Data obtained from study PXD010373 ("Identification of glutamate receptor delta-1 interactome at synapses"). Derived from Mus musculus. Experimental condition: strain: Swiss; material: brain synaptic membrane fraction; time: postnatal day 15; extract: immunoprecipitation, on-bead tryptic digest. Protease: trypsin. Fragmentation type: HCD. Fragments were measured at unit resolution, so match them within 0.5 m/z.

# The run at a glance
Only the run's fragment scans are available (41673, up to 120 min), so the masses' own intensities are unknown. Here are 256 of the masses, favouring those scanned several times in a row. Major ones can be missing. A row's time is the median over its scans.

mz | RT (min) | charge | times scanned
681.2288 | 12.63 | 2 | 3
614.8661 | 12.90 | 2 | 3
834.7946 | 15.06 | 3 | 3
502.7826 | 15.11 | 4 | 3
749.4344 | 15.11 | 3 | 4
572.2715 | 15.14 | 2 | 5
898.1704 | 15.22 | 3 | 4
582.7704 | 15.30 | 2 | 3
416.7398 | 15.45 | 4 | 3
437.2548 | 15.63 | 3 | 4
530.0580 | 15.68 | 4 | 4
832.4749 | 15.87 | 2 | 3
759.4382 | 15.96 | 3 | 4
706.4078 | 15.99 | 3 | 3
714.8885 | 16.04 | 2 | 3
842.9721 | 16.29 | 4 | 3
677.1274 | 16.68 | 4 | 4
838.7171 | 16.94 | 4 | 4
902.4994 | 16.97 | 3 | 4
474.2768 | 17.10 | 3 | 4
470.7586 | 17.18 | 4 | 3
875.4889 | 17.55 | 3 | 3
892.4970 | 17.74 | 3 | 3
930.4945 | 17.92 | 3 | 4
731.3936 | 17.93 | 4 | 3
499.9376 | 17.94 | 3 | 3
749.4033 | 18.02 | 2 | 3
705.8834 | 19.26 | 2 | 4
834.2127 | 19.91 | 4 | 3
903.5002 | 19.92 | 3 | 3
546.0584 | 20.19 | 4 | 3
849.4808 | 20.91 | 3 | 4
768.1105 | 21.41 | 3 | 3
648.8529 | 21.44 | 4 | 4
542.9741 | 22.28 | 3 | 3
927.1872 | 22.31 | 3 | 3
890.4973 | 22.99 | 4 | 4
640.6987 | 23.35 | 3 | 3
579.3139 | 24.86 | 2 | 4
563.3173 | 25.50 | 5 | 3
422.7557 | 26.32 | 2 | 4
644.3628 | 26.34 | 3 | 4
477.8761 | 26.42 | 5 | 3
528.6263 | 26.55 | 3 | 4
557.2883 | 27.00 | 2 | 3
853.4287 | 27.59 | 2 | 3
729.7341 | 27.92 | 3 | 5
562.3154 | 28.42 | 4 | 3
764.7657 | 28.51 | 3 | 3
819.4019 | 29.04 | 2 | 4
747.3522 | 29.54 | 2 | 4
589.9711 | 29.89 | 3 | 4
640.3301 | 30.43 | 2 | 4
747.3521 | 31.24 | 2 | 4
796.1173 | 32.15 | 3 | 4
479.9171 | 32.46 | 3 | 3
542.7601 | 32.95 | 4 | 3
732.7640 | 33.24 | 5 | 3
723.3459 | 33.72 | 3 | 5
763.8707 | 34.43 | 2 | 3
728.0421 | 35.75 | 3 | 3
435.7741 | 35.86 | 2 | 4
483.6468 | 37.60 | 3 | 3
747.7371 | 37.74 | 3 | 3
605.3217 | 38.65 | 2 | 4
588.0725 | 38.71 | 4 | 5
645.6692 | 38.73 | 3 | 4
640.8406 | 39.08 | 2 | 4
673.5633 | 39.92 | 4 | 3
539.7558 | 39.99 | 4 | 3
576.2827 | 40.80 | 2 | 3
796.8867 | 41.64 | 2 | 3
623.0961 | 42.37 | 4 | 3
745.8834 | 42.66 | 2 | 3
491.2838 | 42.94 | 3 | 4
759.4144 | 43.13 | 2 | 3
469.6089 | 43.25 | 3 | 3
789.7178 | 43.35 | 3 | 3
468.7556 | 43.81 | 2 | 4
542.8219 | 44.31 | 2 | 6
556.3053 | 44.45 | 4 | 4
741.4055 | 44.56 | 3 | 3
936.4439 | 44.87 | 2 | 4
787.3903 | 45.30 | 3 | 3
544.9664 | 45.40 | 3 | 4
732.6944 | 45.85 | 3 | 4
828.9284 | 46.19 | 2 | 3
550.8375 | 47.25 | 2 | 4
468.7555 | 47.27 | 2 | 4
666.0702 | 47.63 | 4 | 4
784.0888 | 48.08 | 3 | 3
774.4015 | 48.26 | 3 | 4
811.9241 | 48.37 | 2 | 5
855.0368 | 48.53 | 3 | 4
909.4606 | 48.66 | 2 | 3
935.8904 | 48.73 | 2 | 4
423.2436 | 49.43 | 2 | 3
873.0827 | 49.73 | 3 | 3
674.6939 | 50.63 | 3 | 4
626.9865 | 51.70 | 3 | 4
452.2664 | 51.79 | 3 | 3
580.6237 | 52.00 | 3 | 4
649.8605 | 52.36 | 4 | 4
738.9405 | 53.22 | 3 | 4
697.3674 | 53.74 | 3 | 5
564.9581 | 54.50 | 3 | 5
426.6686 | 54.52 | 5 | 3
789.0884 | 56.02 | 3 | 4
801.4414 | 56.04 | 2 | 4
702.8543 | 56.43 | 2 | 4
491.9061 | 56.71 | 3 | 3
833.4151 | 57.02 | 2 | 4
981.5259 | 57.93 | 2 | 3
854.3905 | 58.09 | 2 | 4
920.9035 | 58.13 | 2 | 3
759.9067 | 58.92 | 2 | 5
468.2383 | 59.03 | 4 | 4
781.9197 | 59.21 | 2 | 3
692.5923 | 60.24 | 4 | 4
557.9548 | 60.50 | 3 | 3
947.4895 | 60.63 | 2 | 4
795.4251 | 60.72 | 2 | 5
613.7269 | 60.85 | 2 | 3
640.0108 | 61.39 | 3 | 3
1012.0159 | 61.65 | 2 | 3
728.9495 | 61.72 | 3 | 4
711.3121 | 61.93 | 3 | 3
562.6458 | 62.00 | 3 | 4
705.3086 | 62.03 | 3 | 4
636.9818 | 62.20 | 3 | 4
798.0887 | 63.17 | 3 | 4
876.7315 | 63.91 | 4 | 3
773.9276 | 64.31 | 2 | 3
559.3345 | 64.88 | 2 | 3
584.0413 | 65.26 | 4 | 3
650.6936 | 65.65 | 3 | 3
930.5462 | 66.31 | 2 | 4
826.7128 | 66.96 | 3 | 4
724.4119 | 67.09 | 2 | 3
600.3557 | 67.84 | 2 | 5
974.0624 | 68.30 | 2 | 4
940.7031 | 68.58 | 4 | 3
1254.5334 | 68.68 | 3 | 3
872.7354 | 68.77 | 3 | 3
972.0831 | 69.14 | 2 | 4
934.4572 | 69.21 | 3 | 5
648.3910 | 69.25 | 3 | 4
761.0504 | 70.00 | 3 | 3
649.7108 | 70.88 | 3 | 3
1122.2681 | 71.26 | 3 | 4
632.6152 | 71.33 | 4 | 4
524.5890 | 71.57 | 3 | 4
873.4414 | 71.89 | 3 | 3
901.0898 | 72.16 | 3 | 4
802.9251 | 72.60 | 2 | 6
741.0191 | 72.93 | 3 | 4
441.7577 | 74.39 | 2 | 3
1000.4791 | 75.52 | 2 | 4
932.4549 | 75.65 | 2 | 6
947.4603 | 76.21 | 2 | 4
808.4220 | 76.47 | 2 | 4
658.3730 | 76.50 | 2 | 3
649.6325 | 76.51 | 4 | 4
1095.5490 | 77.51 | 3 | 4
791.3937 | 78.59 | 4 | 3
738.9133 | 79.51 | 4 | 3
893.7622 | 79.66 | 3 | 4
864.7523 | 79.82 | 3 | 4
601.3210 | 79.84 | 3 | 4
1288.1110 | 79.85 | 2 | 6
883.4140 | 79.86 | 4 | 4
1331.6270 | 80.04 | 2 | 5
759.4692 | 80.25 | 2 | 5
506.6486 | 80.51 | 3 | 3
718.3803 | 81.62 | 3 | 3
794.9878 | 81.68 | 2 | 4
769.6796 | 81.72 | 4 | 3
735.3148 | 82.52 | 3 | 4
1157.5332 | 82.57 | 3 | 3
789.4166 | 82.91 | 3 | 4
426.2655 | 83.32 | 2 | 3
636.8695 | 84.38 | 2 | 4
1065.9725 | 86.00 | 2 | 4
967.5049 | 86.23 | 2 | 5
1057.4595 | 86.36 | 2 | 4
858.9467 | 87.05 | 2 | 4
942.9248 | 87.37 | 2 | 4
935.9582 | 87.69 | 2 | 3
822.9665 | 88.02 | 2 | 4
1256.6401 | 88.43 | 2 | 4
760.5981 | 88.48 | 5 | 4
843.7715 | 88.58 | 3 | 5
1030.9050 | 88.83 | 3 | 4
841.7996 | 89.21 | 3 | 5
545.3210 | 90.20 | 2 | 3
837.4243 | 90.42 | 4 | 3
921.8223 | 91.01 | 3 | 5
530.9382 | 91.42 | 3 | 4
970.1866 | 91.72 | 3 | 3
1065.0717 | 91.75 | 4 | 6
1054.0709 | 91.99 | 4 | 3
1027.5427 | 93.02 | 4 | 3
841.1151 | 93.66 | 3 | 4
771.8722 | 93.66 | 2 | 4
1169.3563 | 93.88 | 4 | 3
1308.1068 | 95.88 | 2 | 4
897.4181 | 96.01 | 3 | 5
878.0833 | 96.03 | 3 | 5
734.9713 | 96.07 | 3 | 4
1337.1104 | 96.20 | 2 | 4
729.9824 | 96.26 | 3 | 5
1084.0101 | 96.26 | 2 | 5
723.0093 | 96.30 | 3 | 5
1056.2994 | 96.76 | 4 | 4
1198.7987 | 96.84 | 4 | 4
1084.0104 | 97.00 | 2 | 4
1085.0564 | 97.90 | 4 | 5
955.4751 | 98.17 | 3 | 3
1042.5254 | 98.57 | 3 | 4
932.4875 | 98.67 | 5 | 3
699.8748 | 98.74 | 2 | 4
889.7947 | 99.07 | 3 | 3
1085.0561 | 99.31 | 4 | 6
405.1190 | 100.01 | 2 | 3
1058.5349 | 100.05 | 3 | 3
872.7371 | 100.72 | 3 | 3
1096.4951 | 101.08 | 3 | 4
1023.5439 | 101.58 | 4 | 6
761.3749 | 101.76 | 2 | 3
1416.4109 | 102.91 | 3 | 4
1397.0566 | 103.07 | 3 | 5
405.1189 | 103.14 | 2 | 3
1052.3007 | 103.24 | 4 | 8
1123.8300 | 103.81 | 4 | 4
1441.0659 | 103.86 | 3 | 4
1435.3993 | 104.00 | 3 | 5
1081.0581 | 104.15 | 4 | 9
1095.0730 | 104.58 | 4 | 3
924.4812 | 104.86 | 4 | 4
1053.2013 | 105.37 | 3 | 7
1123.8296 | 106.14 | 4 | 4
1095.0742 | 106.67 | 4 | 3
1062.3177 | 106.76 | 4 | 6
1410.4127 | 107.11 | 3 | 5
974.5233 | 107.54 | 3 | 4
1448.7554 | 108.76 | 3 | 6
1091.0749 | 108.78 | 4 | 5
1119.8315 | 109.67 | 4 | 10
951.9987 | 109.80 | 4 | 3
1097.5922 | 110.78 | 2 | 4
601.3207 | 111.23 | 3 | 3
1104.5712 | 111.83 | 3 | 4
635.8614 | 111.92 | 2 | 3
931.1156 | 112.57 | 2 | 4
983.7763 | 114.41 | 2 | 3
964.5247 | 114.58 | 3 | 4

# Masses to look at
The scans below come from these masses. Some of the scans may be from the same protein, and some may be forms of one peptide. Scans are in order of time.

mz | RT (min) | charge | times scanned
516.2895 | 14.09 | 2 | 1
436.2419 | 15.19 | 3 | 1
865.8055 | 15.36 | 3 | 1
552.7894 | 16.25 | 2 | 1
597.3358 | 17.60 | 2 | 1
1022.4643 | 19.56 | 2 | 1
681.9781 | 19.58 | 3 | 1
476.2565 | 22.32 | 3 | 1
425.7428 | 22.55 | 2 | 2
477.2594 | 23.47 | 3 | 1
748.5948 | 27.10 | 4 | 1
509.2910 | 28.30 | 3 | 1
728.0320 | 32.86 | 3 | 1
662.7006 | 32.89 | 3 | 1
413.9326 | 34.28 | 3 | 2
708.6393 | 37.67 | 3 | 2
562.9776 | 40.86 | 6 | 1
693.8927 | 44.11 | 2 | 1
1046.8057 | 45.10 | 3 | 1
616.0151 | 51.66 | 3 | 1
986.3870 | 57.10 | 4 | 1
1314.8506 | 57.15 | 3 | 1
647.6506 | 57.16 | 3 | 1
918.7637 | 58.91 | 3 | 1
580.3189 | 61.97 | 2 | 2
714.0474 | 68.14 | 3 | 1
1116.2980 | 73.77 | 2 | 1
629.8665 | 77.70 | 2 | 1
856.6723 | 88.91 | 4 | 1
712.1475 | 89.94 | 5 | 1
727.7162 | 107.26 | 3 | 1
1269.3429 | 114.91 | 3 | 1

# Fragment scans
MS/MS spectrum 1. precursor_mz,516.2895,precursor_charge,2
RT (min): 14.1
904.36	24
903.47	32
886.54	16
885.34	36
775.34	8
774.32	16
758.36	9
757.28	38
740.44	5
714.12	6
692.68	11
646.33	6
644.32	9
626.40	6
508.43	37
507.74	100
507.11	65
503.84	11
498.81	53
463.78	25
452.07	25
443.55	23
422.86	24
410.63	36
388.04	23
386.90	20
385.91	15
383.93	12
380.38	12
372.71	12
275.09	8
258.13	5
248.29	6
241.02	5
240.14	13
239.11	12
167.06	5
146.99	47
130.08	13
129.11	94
Marked peaks: 146.99 (y1) | 275.09 (y2) | 646.33 (y5) | 774.32 (y6) | 903.47 (y7) | 452.07 (y7²⁺) | 644.32 (b5) | 757.28 (b6) | 885.34 (b7) | 240.14 (b2-H2O) | 388.04 (y3 or y6²⁺) | 507.11 (p-H2O²⁺) | 758.36 (b6 13C) | 775.34 (y6 13C) | 886.54 (b7 13C)
Possible sequences:
1) KEQEELKK, probability 99%

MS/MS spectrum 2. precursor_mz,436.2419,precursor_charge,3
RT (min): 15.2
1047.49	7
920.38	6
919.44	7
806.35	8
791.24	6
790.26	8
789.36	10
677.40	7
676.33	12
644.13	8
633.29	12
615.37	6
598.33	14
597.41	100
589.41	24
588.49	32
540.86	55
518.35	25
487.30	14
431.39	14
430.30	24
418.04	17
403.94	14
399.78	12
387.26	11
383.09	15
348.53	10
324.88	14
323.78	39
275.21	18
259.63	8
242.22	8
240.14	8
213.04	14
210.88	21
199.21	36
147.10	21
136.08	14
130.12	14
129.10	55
Marked peaks: 147.10 (y1) | 275.21 (y2) | 518.35 (y4) | 259.63 (y4²⁺) | 633.29 (y5) | 540.86 (y8²⁺) | 597.41 (y9²⁺) | 789.36 (b6) | 129.10 (y1-H2O) | 615.37 (y5-H2O) | 588.49 (y9-H2O²⁺) | 199.21 (a2) | 430.30 (p-H2O³⁺) | 136.08 (imm(Y))
Possible sequences:
1) LLRQYDNEKK, probability 99%

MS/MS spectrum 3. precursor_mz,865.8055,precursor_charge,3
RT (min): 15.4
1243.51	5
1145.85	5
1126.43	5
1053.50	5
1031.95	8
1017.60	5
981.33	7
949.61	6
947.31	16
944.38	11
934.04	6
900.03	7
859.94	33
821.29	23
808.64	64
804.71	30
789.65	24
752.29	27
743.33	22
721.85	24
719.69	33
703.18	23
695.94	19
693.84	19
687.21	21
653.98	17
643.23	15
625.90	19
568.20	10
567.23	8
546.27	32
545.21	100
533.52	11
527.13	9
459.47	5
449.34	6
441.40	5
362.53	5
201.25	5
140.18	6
Marked peaks: none made
Possible sequences: unassigned

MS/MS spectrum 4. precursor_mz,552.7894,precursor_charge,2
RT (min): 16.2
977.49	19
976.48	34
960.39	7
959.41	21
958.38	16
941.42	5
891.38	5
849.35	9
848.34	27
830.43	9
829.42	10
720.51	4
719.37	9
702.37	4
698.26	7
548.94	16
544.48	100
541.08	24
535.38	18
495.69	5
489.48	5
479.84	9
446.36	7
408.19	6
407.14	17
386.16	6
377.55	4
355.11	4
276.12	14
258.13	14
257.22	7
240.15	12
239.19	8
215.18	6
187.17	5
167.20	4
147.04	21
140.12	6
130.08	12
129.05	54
Marked peaks: 147.04 (y1) | 276.12 (y2) | 407.14 (y3) | 719.37 (y6) | 848.34 (y7) | 976.48 (y8) | 257.22 (b2) | 386.16 (b3) | 698.26 (b6) | 829.42 (b7) | 958.38 (b8) | 129.05 (y1-H2O) | 258.13 (y2-H2O) | 702.37 (y6-NH3) | 959.41 (y8-NH3) | 239.19 (b2-H2O) | 240.15 (b2-NH3) | 941.42 (b8-NH3) | 479.84 (b8²⁺ or y8-H2O²⁺) | 408.19 (y3 13C) | 720.51 (y6 13C) | 849.35 (y7 13C) | 960.39 (y8-NH3 13C) | 977.49 (y8 13C)
Possible sequences:
1) KQEQALMEK, probability 99%

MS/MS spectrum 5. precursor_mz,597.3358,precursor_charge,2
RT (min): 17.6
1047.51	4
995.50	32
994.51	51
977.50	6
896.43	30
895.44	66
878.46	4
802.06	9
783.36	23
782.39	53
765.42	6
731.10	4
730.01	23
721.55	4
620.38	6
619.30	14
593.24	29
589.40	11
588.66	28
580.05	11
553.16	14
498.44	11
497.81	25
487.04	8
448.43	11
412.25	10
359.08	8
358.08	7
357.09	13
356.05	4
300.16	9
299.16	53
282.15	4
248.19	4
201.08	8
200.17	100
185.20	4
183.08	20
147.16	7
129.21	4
Marked peaks: 147.16 (y1) | 248.19 (y2) | 619.30 (y5) | 782.39 (y6) | 895.44 (y7) | 448.43 (y7²⁺) | 994.51 (y8) | 497.81 (y8²⁺) | 200.17 (b2) | 299.16 (b3) | 412.25 (b4) | 1047.51 (b9) | 129.21 (y1-H2O) | 765.42 (y6-NH3) | 878.46 (y7-NH3) | 977.50 (y8-NH3) | 183.08 (b2-NH3) | 282.15 (b3-NH3) | 620.38 (y5 13C) | 783.36 (y6 13C) | 896.43 (y7 13C) | 995.50 (y8 13C)
Possible sequences:
1) AQVIYTRNTK, probability 99%

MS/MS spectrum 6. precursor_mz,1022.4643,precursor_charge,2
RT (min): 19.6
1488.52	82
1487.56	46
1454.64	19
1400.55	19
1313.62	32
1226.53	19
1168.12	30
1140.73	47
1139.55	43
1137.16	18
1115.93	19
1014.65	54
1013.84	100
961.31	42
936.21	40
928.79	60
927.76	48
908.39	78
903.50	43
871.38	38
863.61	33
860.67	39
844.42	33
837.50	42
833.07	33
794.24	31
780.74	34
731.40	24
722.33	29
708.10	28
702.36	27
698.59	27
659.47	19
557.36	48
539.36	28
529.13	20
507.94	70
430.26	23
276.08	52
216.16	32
Marked peaks: 276.08 (y2) | 908.39 (y8) | 1139.55 (y11) | 1226.53 (y12) | 1313.62 (y13) | 1400.55 (y14) | 1487.56 (y15) | 794.24 (y16²⁺) | 216.16 (b2) | 557.36 (b5) | 731.40 (b7) | 539.36 (b5-H2O) | 430.26 (a4) | 1013.84 (p-H2O²⁺)
Possible sequences:
1) SKELVSSSSSGSDSDSEVEK, probability 90%

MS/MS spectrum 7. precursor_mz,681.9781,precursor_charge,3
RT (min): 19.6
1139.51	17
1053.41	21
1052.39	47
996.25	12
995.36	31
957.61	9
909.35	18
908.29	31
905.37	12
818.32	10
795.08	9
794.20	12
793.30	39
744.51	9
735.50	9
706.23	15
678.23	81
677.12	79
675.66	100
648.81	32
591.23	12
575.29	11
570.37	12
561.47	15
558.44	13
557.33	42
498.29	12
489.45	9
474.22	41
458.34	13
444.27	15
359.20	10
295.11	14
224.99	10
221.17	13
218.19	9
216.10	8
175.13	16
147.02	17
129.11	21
Same neutral mass as scan 6, at another charge and at about the same time. Recurring here: that scan's b2, b5, y8 and y11.
Marked peaks: 147.02 (y1) | 591.23 (y5) | 706.23 (y6) | 793.30 (y7) | 908.29 (y8) | 995.36 (y9) | 498.29 (y9²⁺) | 1052.39 (y10) | 1139.51 (y11) | 570.37 (y11²⁺) | 744.51 (y15²⁺) | 216.10 (b2) | 458.34 (b4) | 557.33 (b5) | 818.32 (b8) | 905.37 (b9) | 129.11 (y1-H2O) | 558.44 (b5 13C) | 794.20 (y7 13C) | 909.35 (y8 13C) | 996.25 (y9 13C) | 1053.41 (y10 13C)
Possible sequences:
1) SKELVSSSSSGSDSDSEVEK, probability 99%

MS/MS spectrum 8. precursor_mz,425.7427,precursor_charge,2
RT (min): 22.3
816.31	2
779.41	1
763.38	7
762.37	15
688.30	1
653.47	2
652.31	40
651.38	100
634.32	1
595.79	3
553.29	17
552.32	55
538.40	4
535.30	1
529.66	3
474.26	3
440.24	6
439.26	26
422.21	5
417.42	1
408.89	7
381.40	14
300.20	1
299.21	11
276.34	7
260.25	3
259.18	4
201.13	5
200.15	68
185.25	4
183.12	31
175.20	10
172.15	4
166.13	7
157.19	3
Relative to scan 5, this peptide measures about 343.19 Da lighter. Shared peaks include that scan's b2 and b3. Moved by the same mass: that scan's y5 to 276.34 (y2 here), y6 to 439.26 (y3 here), y7 to 552.32 (y4 here), y8 to 651.38 (y5 here).
Marked peaks: 175.20 (y1) | 276.34 (y2) | 439.26 (y3) | 552.32 (y4) | 651.38 (y5) | 200.15 (b2) | 299.21 (b3) | 157.19 (y1-H2O) | 259.18 (y2-NH3) | 422.21 (y3-NH3) | 535.30 (y4-NH3) | 762.37 (y6-NH3) | 381.40 (y6-H2O²⁺) | 183.12 (b2-NH3) | 172.15 (a2) | 440.24 (y3 13C) | 553.29 (y4 13C) | 652.31 (y5 13C) | 763.38 (y6-NH3 13C)
Possible sequences:
1) AQVIYTR, probability 99%

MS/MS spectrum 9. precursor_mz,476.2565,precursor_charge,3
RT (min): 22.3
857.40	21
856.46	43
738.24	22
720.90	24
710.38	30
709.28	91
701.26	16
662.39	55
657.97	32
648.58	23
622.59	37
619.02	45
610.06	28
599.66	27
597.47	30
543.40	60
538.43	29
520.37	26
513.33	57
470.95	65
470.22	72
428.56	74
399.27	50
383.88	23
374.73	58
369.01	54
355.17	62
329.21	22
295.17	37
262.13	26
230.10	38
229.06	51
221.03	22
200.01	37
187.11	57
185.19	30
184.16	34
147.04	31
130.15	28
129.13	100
Marked peaks: 262.13 (y2) | 399.27 (y3) | 709.28 (y6) | 355.17 (y6²⁺) | 856.46 (y7) | 428.56 (y7²⁺) | 329.21 (y8³⁺) | 543.40 (y9²⁺) | 599.66 (y10²⁺) | 229.06 (b2) | 470.22 (p-H2O³⁺) | 710.38 (y6 13C) | 857.40 (y7 13C)
Possible sequences:
1) NNITKFPNVHSR, probability 99%

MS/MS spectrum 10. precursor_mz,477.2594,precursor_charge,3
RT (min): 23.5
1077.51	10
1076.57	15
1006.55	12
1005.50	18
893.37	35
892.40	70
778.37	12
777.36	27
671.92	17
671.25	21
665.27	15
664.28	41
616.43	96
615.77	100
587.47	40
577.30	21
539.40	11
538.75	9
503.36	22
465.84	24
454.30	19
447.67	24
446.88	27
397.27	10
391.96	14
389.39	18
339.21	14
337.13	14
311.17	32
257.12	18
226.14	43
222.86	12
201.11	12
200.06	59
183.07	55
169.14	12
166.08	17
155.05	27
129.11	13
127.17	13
Marked peaks: 577.30 (y5) | 664.28 (y6) | 777.36 (y7) | 389.39 (y7²⁺) | 892.40 (y8) | 446.88 (y8²⁺) | 1005.50 (y9) | 503.36 (y9²⁺) | 1076.57 (y10) | 538.75 (y10²⁺) | 587.47 (y11²⁺) | 391.96 (y11³⁺) | 615.77 (y12²⁺) | 200.06 (b2) | 257.12 (b3) | 183.07 (b2-NH3) | 337.13 (b4-NH3) | 129.11 (y1-H2O or b3²⁺) | 665.27 (y6 13C) | 778.37 (y7 13C) | 893.37 (y8 13C) | 1006.55 (y9 13C) | 1077.51 (y10 13C)
Possible sequences:
1) AQGPAIDLSSSKQK, probability 99%

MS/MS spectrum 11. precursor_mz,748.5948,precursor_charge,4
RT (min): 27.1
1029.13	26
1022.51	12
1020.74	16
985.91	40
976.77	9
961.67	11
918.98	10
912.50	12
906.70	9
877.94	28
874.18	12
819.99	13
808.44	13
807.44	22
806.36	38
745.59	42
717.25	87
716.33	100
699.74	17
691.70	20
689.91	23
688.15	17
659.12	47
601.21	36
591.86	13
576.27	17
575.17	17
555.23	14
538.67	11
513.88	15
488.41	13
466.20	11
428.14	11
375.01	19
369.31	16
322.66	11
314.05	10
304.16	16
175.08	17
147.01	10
Marked peaks: 175.08 (y1) | 304.16 (y2) | 375.01 (y3) | 488.41 (y4) | 575.17 (y5) | 806.36 (y8) | 1022.51 (y10) | 466.20 (b5) | 601.21 (b12²⁺) | 819.99 (b16²⁺) | 985.91 (b19²⁺) | 1029.13 (b20²⁺) | 807.44 (y8 13C)
Possible sequences:
1) GSPSHSKSPAYTPQNVDSESESGSSIAER, probability 90%

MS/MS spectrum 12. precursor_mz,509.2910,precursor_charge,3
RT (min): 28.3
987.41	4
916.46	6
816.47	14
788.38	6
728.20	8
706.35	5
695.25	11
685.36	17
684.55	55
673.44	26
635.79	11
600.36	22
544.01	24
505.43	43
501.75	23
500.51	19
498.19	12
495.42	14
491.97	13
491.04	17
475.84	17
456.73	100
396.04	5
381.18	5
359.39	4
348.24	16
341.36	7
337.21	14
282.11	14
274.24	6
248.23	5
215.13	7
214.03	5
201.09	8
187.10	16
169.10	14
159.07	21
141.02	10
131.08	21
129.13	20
Marked peaks: 248.23 (y2) | 673.44 (y7) | 337.21 (y7²⁺) | 788.38 (y8) | 916.46 (y9) | 987.41 (y10) | 544.01 (y11²⁺) | 600.36 (y12²⁺) | 635.79 (y13²⁺) | 684.55 (y14²⁺) | 456.73 (y14³⁺) | 728.20 (y15²⁺) | 159.07 (b2) | 475.84 (b10²⁺) | 129.13 (y1-H2O) | 141.02 (b2-H2O) | 495.42 (b11-H2O²⁺) | 131.08 (a2)
Possible sequences:
1) ASPALVAKDPGTVATK, probability 99%

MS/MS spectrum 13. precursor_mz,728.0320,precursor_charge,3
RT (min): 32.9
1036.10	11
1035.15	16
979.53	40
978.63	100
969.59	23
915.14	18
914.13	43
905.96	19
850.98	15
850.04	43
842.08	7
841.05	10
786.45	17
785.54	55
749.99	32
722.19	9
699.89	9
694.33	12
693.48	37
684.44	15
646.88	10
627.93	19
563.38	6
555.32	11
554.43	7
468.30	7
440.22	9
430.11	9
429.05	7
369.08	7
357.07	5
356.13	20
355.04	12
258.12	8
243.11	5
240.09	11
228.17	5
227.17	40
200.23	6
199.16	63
Marked peaks: 468.30 (y4) | 555.32 (y5) | 563.38 (y10²⁺) | 627.93 (y11²⁺) | 693.48 (y12²⁺) | 749.99 (y13²⁺) | 785.54 (y14²⁺) | 850.04 (y15²⁺) | 914.13 (y16²⁺) | 978.63 (y17²⁺) | 1035.15 (y18²⁺) | 227.17 (b2) | 356.13 (b3) | 684.44 (b6) | 554.43 (y10-H2O²⁺) | 841.05 (y15-H2O²⁺) | 969.59 (y17-H2O²⁺) | 199.16 (a2) | 722.19 (p-H2O³⁺) | 357.07 (b3 13C)
Possible sequences:
1) LLEQEALMEQQDAKSPSHK, probability 99%

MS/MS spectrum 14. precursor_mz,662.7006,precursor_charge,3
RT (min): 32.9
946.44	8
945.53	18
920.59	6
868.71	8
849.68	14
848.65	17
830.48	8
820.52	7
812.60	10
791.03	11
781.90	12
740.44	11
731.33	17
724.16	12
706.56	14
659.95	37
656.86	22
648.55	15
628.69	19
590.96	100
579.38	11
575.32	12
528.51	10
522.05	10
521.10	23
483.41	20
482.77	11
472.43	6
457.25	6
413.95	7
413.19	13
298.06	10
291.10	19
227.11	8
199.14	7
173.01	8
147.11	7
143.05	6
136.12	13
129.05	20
Marked peaks: 147.11 (y1) | 291.10 (y3) | 731.33 (y7) | 830.48 (y8) | 945.53 (y9) | 706.56 (y13²⁺) | 590.96 (y16³⁺) | 575.32 (b5) | 521.10 (b9²⁺) | 628.69 (b11²⁺) | 791.03 (b14²⁺) | 848.65 (b15²⁺) | 920.59 (b17²⁺) | 129.05 (y1-H2O) | 528.51 (y10-H2O²⁺) | 199.14 (b2-H2O) | 781.90 (b14-H2O²⁺) | 656.86 (p-H2O³⁺) | 946.44 (y9 13C)
Possible sequences:
1) TDSRDKPLKDVIIVDSGK, probability 90%

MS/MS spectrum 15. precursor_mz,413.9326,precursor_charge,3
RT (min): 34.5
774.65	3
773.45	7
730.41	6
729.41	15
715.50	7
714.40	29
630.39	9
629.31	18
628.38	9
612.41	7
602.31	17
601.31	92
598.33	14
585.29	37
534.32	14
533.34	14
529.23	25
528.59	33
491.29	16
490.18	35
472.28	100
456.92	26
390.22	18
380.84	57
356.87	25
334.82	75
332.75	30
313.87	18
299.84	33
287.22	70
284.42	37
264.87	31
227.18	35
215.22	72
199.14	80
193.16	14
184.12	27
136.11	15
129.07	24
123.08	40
Marked peaks: none made
Possible sequences: not identified

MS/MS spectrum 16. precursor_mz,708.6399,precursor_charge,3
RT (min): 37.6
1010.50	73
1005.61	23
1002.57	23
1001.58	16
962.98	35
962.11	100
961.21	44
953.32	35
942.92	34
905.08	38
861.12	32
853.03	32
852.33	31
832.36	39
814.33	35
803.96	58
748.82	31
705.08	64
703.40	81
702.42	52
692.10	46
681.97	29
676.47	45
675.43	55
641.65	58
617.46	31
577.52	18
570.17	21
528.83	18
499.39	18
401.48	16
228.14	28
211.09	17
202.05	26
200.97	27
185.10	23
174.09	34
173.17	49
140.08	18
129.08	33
Marked peaks: 617.46 (y6) | 832.36 (y9) | 803.96 (y15²⁺) | 861.12 (y16²⁺) | 905.08 (y17²⁺) | 962.11 (y18²⁺) | 641.65 (y18³⁺) | 1005.61 (y19²⁺) | 675.43 (b12²⁺) | 129.08 (y1-H2O) | 200.97 (y2-NH3) | 185.10 (b2-NH3)
Possible sequences:
1) NSNSDGWESWEGASGEGRAK, probability 90%

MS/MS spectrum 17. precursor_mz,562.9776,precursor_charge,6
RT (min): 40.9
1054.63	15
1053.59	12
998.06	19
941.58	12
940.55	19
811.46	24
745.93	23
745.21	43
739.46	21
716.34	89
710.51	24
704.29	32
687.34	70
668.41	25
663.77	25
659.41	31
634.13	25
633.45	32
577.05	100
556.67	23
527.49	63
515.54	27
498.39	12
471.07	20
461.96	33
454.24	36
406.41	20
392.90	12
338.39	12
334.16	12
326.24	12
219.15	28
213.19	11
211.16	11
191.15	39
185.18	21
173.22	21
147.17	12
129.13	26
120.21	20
Marked peaks: 147.17 (y1) | 454.24 (y4) | 710.51 (y6) | 811.46 (y7) | 406.41 (y7²⁺) | 940.55 (y8) | 471.07 (y8²⁺) | 1053.59 (y9) | 527.49 (y9²⁺) | 577.05 (y10²⁺) | 633.45 (y11²⁺) | 716.34 (y19³⁺) | 745.21 (y20³⁺) | 219.15 (b2) | 334.16 (b3) | 461.96 (b4) | 704.29 (b6) | 998.06 (b18²⁺) | 1054.63 (b19²⁺) | 129.13 (y1-H2O) | 191.15 (a2) | 687.34 (y18³⁺ or b6-NH3) | 941.58 (y8 13C)
Possible sequences:
1) FADQKNPPNQSSNERPPSLLVIETKKPPLK, probability 99%

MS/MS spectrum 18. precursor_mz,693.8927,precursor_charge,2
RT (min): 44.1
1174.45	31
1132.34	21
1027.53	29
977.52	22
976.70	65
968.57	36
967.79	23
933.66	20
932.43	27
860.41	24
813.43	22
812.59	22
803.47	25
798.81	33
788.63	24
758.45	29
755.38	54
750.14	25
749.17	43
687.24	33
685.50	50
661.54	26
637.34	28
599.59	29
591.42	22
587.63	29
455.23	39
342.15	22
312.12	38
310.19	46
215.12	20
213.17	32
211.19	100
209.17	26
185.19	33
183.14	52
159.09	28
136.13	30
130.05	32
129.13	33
Marked peaks: 803.47 (y6) | 932.43 (y7) | 1174.45 (y9) | 587.63 (y9²⁺) | 637.34 (y10²⁺) | 213.17 (b2) | 342.15 (b3) | 455.23 (b4) | 1027.53 (y8-H2O) | 185.19 (a2)
Possible sequences:
1) IVELEKQLMQR, probability 98%

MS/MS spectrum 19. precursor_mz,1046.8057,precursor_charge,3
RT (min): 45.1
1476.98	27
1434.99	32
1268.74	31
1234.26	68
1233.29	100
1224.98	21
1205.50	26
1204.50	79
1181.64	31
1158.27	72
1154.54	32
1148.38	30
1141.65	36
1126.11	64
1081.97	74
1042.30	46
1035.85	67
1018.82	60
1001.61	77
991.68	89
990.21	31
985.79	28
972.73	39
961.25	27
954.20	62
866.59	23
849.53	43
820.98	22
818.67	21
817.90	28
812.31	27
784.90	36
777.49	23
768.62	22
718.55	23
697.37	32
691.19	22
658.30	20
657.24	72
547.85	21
Marked peaks: none made
Possible sequences: unidentified

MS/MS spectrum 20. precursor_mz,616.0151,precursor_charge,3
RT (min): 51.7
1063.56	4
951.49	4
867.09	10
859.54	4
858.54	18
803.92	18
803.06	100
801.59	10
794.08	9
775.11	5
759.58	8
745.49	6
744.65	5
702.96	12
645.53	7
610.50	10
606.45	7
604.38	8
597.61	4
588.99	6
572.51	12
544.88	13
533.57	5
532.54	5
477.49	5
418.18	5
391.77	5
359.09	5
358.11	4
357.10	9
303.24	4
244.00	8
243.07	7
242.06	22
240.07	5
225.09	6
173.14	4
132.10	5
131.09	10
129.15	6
Marked peaks: 303.24 (y2) | 606.45 (y5) | 1063.56 (y9) | 532.54 (y9²⁺) | 588.99 (y10²⁺) | 645.53 (y11²⁺) | 702.96 (y12²⁺) | 759.58 (y13²⁺) | 803.06 (y14²⁺) | 867.09 (y15²⁺) | 242.06 (b2) | 129.15 (y1-H2O) | 794.08 (y14-H2O²⁺) | 572.51 (y15-H2O³⁺) | 225.09 (b2-NH3)
Possible sequences:
1) LQSLDLLLDTKSTDRK, probability 99%

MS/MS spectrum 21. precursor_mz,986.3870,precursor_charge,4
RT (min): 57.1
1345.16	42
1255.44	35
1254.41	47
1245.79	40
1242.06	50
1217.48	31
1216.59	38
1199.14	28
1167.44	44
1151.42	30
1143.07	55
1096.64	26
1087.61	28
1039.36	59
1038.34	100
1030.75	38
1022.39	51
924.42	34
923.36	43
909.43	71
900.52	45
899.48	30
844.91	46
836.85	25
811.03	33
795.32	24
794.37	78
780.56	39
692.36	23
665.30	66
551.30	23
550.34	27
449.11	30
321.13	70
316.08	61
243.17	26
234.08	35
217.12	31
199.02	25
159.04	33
Marked peaks: 234.08 (y2) | 321.13 (y3) | 449.11 (y4) | 550.34 (y5) | 665.30 (y6) | 794.37 (y7) | 923.36 (y8) | 1038.34 (y9) | 1167.44 (y10) | 1254.41 (y11) | 692.36 (y12²⁺) | 316.08 (b2) | 780.56 (b12²⁺) | 844.91 (b13²⁺) | 909.43 (b14²⁺) | 1030.75 (b16²⁺) | 1087.61 (b17²⁺) | 1151.42 (b18²⁺) | 1345.16 (b21²⁺) | 159.04 (imm(W)) | 795.32 (y7 13C) | 1039.36 (y9 13C) | 1255.44 (y11 13C)
Possible sequences:
1) WELFDQHEESEEEENQNQEEESEDEEDTQSSK, probability 99%

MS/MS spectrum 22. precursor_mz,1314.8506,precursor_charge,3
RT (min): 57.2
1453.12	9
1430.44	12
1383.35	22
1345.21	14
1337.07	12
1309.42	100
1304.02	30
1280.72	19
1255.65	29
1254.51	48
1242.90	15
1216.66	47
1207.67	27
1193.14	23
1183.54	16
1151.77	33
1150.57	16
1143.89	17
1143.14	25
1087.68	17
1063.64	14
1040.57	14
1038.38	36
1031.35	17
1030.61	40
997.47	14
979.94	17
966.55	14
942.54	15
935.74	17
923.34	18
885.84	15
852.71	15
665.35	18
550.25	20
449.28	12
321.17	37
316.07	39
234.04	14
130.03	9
The same neutral mass as scan 21, in a different charge state and at about the same time. The peaks in common include that scan's y2, y3, y4, y5, y6, y8, y9 and y11.
Marked peaks: 234.04 (y2) | 321.17 (y3) | 449.28 (y4) | 550.25 (y5) | 665.35 (y6) | 923.34 (y8) | 1038.38 (y9) | 1254.51 (y11) | 1383.35 (y12) | 885.84 (y15²⁺) | 942.54 (y16²⁺) | 1063.64 (y18²⁺) | 316.07 (b2) | 1430.44 (b11) | 966.55 (b15²⁺) | 1030.61 (b16²⁺) | 1087.68 (b17²⁺) | 1151.77 (b18²⁺) | 1280.72 (b20²⁺) | 1345.21 (b21²⁺) | 1453.12 (b23²⁺) | 130.03 (y1-NH3) | 997.47 (y17-H2O²⁺) | 1183.54 (y20-H2O²⁺) | 1255.65 (y11 13C)
Possible sequences:
1) WELFDQHEESEEEENQNQEEESEDEEDTQSSK, probability 99%

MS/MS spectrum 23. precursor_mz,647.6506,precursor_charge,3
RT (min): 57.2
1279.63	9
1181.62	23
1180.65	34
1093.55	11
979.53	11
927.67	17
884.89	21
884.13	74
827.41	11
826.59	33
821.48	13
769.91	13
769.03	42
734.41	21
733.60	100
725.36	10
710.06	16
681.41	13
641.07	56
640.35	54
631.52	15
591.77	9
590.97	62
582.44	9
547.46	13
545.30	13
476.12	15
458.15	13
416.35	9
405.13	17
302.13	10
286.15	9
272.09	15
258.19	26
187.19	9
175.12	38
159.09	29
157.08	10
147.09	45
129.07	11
Marked peaks: 147.09 (y1) | 416.35 (y3) | 545.30 (y4) | 821.48 (y6) | 979.53 (y8) | 1093.55 (y9) | 547.46 (y9²⁺) | 1180.65 (y10) | 590.97 (y10²⁺) | 1279.63 (y11) | 640.35 (y11²⁺) | 733.60 (y12²⁺) | 769.03 (y13²⁺) | 826.59 (y14²⁺) | 884.13 (y15²⁺) | 927.67 (y16²⁺) | 175.12 (b2) | 405.13 (b4) | 476.12 (b5) | 129.07 (y1-H2O) | 286.15 (y2-NH3) | 631.52 (y11-H2O²⁺) | 157.08 (b2-H2O) | 272.09 (b3-H2O) | 458.15 (b5-H2O) | 159.09 (imm(W)) | 1181.62 (y10 13C)
Possible sequences:
1) SSDDAWVSNGTYLELRK, probability 99%

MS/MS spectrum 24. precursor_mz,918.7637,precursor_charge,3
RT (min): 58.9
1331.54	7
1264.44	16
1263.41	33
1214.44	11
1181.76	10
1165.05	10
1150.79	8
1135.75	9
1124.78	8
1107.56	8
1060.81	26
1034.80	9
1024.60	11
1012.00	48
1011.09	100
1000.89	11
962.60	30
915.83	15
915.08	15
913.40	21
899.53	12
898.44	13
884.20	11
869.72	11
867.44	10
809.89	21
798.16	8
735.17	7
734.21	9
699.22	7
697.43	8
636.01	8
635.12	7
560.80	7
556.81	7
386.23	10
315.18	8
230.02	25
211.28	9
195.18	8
Marked peaks: 315.18 (y3) | 386.23 (y4) | 697.43 (y7) | 962.60 (y17²⁺) | 1011.09 (y18²⁺) | 1060.81 (y19²⁺) | 1124.78 (y20²⁺) | 1181.76 (y21²⁺) | 1263.41 (y22²⁺) | 230.02 (b2) | 635.12 (b5) | 734.21 (b6) | 798.16 (b13²⁺) | 636.01 (y17-H2O³⁺) | 809.89 (y22-H3PO4³⁺)
Possible sequences:
1) TQYNQVPSEDFERAPQS[Phospho]PTLAPAK, probability 80%
2) none of these, probability 20%

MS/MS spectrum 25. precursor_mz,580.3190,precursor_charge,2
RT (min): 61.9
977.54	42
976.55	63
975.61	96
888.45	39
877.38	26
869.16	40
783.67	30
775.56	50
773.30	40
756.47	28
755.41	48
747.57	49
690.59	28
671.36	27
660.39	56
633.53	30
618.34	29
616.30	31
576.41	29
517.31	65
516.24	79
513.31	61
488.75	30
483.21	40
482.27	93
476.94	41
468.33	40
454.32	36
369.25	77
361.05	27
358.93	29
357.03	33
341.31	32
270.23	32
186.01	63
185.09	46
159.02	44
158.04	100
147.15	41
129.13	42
Marked peaks: none made
Possible sequences: unknown

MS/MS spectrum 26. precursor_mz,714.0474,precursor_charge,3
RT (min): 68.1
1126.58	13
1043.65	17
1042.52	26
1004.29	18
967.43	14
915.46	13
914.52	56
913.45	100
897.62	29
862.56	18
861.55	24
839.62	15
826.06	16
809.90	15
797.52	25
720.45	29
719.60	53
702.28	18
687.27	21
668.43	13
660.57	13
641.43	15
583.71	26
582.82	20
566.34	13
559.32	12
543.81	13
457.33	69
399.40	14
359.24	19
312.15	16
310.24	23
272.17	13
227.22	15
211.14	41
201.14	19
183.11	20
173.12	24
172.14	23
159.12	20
Marked peaks: 272.17 (y2) | 359.24 (y3) | 559.32 (y5) | 687.27 (y6) | 913.45 (y8) | 1042.52 (y9) | 457.33 (b5) | 641.43 (b7) | 797.52 (b9) | 399.40 (b9²⁺) | 826.06 (b17-H2O²⁺) | 914.52 (y8 13C) | 1043.65 (y9 13C)
Possible sequences:
1) LGGQTAIGVSTLEPEQSLSPR, probability 90%

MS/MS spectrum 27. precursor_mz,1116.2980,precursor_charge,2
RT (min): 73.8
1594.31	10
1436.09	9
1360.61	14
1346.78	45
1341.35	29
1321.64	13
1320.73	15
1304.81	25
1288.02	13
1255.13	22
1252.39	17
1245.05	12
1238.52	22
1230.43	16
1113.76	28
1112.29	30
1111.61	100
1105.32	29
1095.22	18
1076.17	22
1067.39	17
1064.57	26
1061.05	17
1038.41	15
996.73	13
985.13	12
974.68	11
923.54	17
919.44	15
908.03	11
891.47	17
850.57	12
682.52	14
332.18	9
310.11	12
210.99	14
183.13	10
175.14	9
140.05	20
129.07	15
Marked peaks: none made
Possible sequences: no reliable match

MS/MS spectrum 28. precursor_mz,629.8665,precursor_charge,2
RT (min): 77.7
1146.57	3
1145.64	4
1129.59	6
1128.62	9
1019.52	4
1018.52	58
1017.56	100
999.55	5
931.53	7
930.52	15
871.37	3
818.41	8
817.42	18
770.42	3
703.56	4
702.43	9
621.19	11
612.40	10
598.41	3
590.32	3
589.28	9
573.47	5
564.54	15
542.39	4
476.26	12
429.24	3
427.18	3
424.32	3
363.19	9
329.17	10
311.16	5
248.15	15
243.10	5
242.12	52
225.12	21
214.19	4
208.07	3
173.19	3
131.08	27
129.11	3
Against scan 20, this peptide measures about 587.31 Da lighter. The peaks in common include that scan's b2. Moved by the same mass, divided by the ion's charge: that scan's y9 to 476.26 (y4 here), y15²⁺ to 573.47 (y10²⁺ here).
Marked peaks: 248.15 (y2) | 363.19 (y3) | 476.26 (y4) | 589.28 (y5) | 702.43 (y6) | 817.42 (y7) | 930.52 (y8) | 1017.56 (y9) | 1145.64 (y10) | 573.47 (y10²⁺) | 242.12 (b2) | 329.17 (b3) | 129.11 (y1-H2O) | 999.55 (y9-H2O) | 1128.62 (y10-NH3) | 564.54 (y10-H2O²⁺) | 225.12 (b2-NH3) | 311.16 (b3-H2O) | 424.32 (b4-H2O) | 214.19 (a2) | 590.32 (y5 13C) | 703.56 (y6 13C) | 818.41 (y7 13C) | 931.53 (y8 13C) | 1018.52 (y9 13C) | 1129.59 (y10-NH3 13C) | 1146.57 (y10 13C)
Possible sequences:
1) LQSLDLLLDTK, probability 99%

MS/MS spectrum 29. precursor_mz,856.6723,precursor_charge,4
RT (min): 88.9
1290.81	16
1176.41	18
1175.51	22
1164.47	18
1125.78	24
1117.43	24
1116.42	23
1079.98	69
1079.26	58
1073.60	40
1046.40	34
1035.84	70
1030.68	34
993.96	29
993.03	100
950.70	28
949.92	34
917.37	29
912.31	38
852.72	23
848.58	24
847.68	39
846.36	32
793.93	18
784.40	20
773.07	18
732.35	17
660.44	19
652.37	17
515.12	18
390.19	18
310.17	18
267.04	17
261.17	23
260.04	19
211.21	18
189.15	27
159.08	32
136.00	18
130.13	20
Marked peaks: 261.17 (y2) | 390.19 (y3) | 732.35 (y6) | 846.36 (y7) | 917.37 (y8) | 1046.40 (y9) | 1175.51 (y10) | 793.93 (y14²⁺) | 912.31 (y24³⁺) | 949.92 (y25³⁺) | 993.03 (y26³⁺) | 1035.84 (y27³⁺) | 1079.26 (y28³⁺) | 189.15 (b2) | 130.13 (y1-NH3) | 136.00 (imm(Y)) | 1176.41 (y10 13C)
Possible sequences:
1) STMQELNSRLASYLDKVQALEEANNDLENK, probability 90%

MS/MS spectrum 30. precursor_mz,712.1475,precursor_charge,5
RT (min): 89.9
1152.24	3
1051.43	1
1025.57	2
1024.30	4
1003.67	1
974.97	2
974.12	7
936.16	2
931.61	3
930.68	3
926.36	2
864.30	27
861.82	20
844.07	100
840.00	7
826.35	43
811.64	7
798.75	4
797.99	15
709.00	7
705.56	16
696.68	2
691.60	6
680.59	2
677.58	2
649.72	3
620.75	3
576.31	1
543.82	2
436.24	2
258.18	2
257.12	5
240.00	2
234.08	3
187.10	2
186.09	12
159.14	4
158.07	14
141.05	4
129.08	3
Marked peaks: 234.08 (y2) | 436.24 (y4) | 1024.30 (y9) | 861.82 (y15²⁺) | 930.68 (y16²⁺) | 620.75 (y16³⁺) | 974.12 (y17²⁺) | 649.72 (y17³⁺) | 811.64 (y21³⁺) | 186.09 (b2) | 257.12 (b3) | 158.07 (a2)
Possible sequences:
1) NAALERVEELEENISHLSEKLQDTENEAMSK, probability 90%

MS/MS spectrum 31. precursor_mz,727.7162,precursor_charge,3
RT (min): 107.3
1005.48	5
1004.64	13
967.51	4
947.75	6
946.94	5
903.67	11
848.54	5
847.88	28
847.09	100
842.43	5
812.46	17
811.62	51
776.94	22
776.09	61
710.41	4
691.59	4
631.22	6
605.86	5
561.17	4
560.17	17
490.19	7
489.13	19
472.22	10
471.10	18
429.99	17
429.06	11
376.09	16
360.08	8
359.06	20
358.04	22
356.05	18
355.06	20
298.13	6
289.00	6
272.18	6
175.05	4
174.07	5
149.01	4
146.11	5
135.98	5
Marked peaks: 272.18 (y2) | 472.22 (y4) | 842.43 (y7) | 605.86 (y10²⁺) | 776.09 (y13²⁺) | 811.62 (y14²⁺) | 847.09 (y15²⁺) | 903.67 (y16²⁺) | 1004.64 (y18²⁺) | 174.07 (b1) | 289.00 (b2) | 376.09 (b3) | 489.13 (b4) | 560.17 (b5) | 631.22 (b6) | 358.04 (b3-H2O) | 471.10 (b4-H2O) | 146.11 (a1) | 490.19 (b4 13C) | 561.17 (b5 13C)
Possible sequences:
1) [Acetyl]-MDSLAAPQDRLVEQLLSPR, probability 99%

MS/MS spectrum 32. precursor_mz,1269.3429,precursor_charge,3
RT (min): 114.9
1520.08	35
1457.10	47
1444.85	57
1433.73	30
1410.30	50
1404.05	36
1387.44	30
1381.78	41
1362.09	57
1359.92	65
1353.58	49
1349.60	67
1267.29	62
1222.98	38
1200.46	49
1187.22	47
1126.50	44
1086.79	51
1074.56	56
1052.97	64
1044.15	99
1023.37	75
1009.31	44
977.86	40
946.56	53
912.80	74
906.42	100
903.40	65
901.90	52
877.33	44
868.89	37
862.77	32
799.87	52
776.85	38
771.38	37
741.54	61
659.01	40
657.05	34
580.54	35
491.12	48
Marked peaks: none made
Possible sequences: unknown

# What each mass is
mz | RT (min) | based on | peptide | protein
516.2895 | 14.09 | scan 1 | KEQEELKK | U2surp
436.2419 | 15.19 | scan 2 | LLRQYDNEKK | Fmnl2 (or a close relative)
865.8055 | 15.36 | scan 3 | unknown | -
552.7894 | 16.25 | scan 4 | KQEQALMEK | Fmnl2
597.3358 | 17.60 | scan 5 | AQVIYTRNTK | Rps25
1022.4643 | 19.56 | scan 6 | SKELVSSSSSGSDSDSEVEK | Sub1
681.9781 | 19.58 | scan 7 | SKELVSSSSSGSDSDSEVEK | Sub1
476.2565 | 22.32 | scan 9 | NNITKFPNVHSR | Fmnl2
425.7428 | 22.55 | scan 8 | AQVIYTR | Rps25
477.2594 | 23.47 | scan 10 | AQGPAIDLSSSKQK | Fmnl2
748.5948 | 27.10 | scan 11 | GSPSHSKSPAYTPQNVDSESESGSSIAER | Med1
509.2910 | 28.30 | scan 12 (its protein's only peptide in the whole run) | ASPALVAKDPGTVATK | Stam (rests on one peptide)
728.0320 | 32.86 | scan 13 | LLEQEALMEQQDAKSPSHK | Fmnl2
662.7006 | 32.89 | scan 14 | TDSRDKPLKDVIIVDSGK | Ppib
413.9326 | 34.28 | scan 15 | unknown | -
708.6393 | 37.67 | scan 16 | NSNSDGWESWEGASGEGRAK | Arfgap1
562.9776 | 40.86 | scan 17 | FADQKNPPNQSSNERPPSLLVIETKKPPLK | U2surp
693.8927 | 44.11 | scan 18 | IVELEKQLMQR | Fmnl2
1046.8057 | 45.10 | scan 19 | unknown | -
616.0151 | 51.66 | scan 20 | LQSLDLLLDTKSTDRK | Fmnl2 (or a close relative)
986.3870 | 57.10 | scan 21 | WELFDQHEESEEEENQNQEEESEDEEDTQSSK | U2surp
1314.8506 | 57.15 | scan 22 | WELFDQHEESEEEENQNQEEESEDEEDTQSSK | U2surp
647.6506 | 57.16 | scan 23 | SSDDAWVSNGTYLELRK | Osbpl3
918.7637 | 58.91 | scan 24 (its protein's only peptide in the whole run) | TQYNQVPSEDFERAPQS[Phospho]PTLAPAK (uncertain) | Cxadr, if the peptide is right (rests on one peptide)
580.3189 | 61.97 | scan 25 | unknown | -
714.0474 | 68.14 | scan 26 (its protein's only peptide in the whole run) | LGGQTAIGVSTLEPEQSLSPR | Farp2 (rests on one peptide)
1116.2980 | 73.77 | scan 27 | unknown | -
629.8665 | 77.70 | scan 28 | LQSLDLLLDTK | Fmnl2 (or a close relative)
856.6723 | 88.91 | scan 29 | STMQELNSRLASYLDKVQALEEANNDLENK | KRT9 of Homo sapiens (or a close relative), a contaminant
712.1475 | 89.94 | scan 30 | NAALERVEELEENISHLSEKLQDTENEAMSK | Fmnl2
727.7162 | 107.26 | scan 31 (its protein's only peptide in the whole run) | [Acetyl]-MDSLAAPQDRLVEQLLSPR | Septin (A0A338P6R8) (rests on one peptide)
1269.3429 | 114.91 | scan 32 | unknown | -

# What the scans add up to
- Scans 1, 17, 21 and 22: 3 peptides of U2 snRNP-associated SURP motif-containing protein (U2surp, Q6NV83). These scans cover residues 99-106, 164-193 and 779-810 of its 1029 residues.
- Scans 2, 4, 9, 10, 13, 18, 20, 28 and 30: 9 peptides of Formin-like protein 2 (Fmnl2, A2APV2). These scans cover residues 51-60, 389-430, 668-681, 844-859, 992-1019 and 1060-1071 of its 1086 residues. 3 of the peptides could also come from a close relative.
- Scans 5 and 8: 2 peptides of Small ribosomal subunit protein eS25 (Rps25, P62852). These scans cover residues 105-114 of its 125 residues.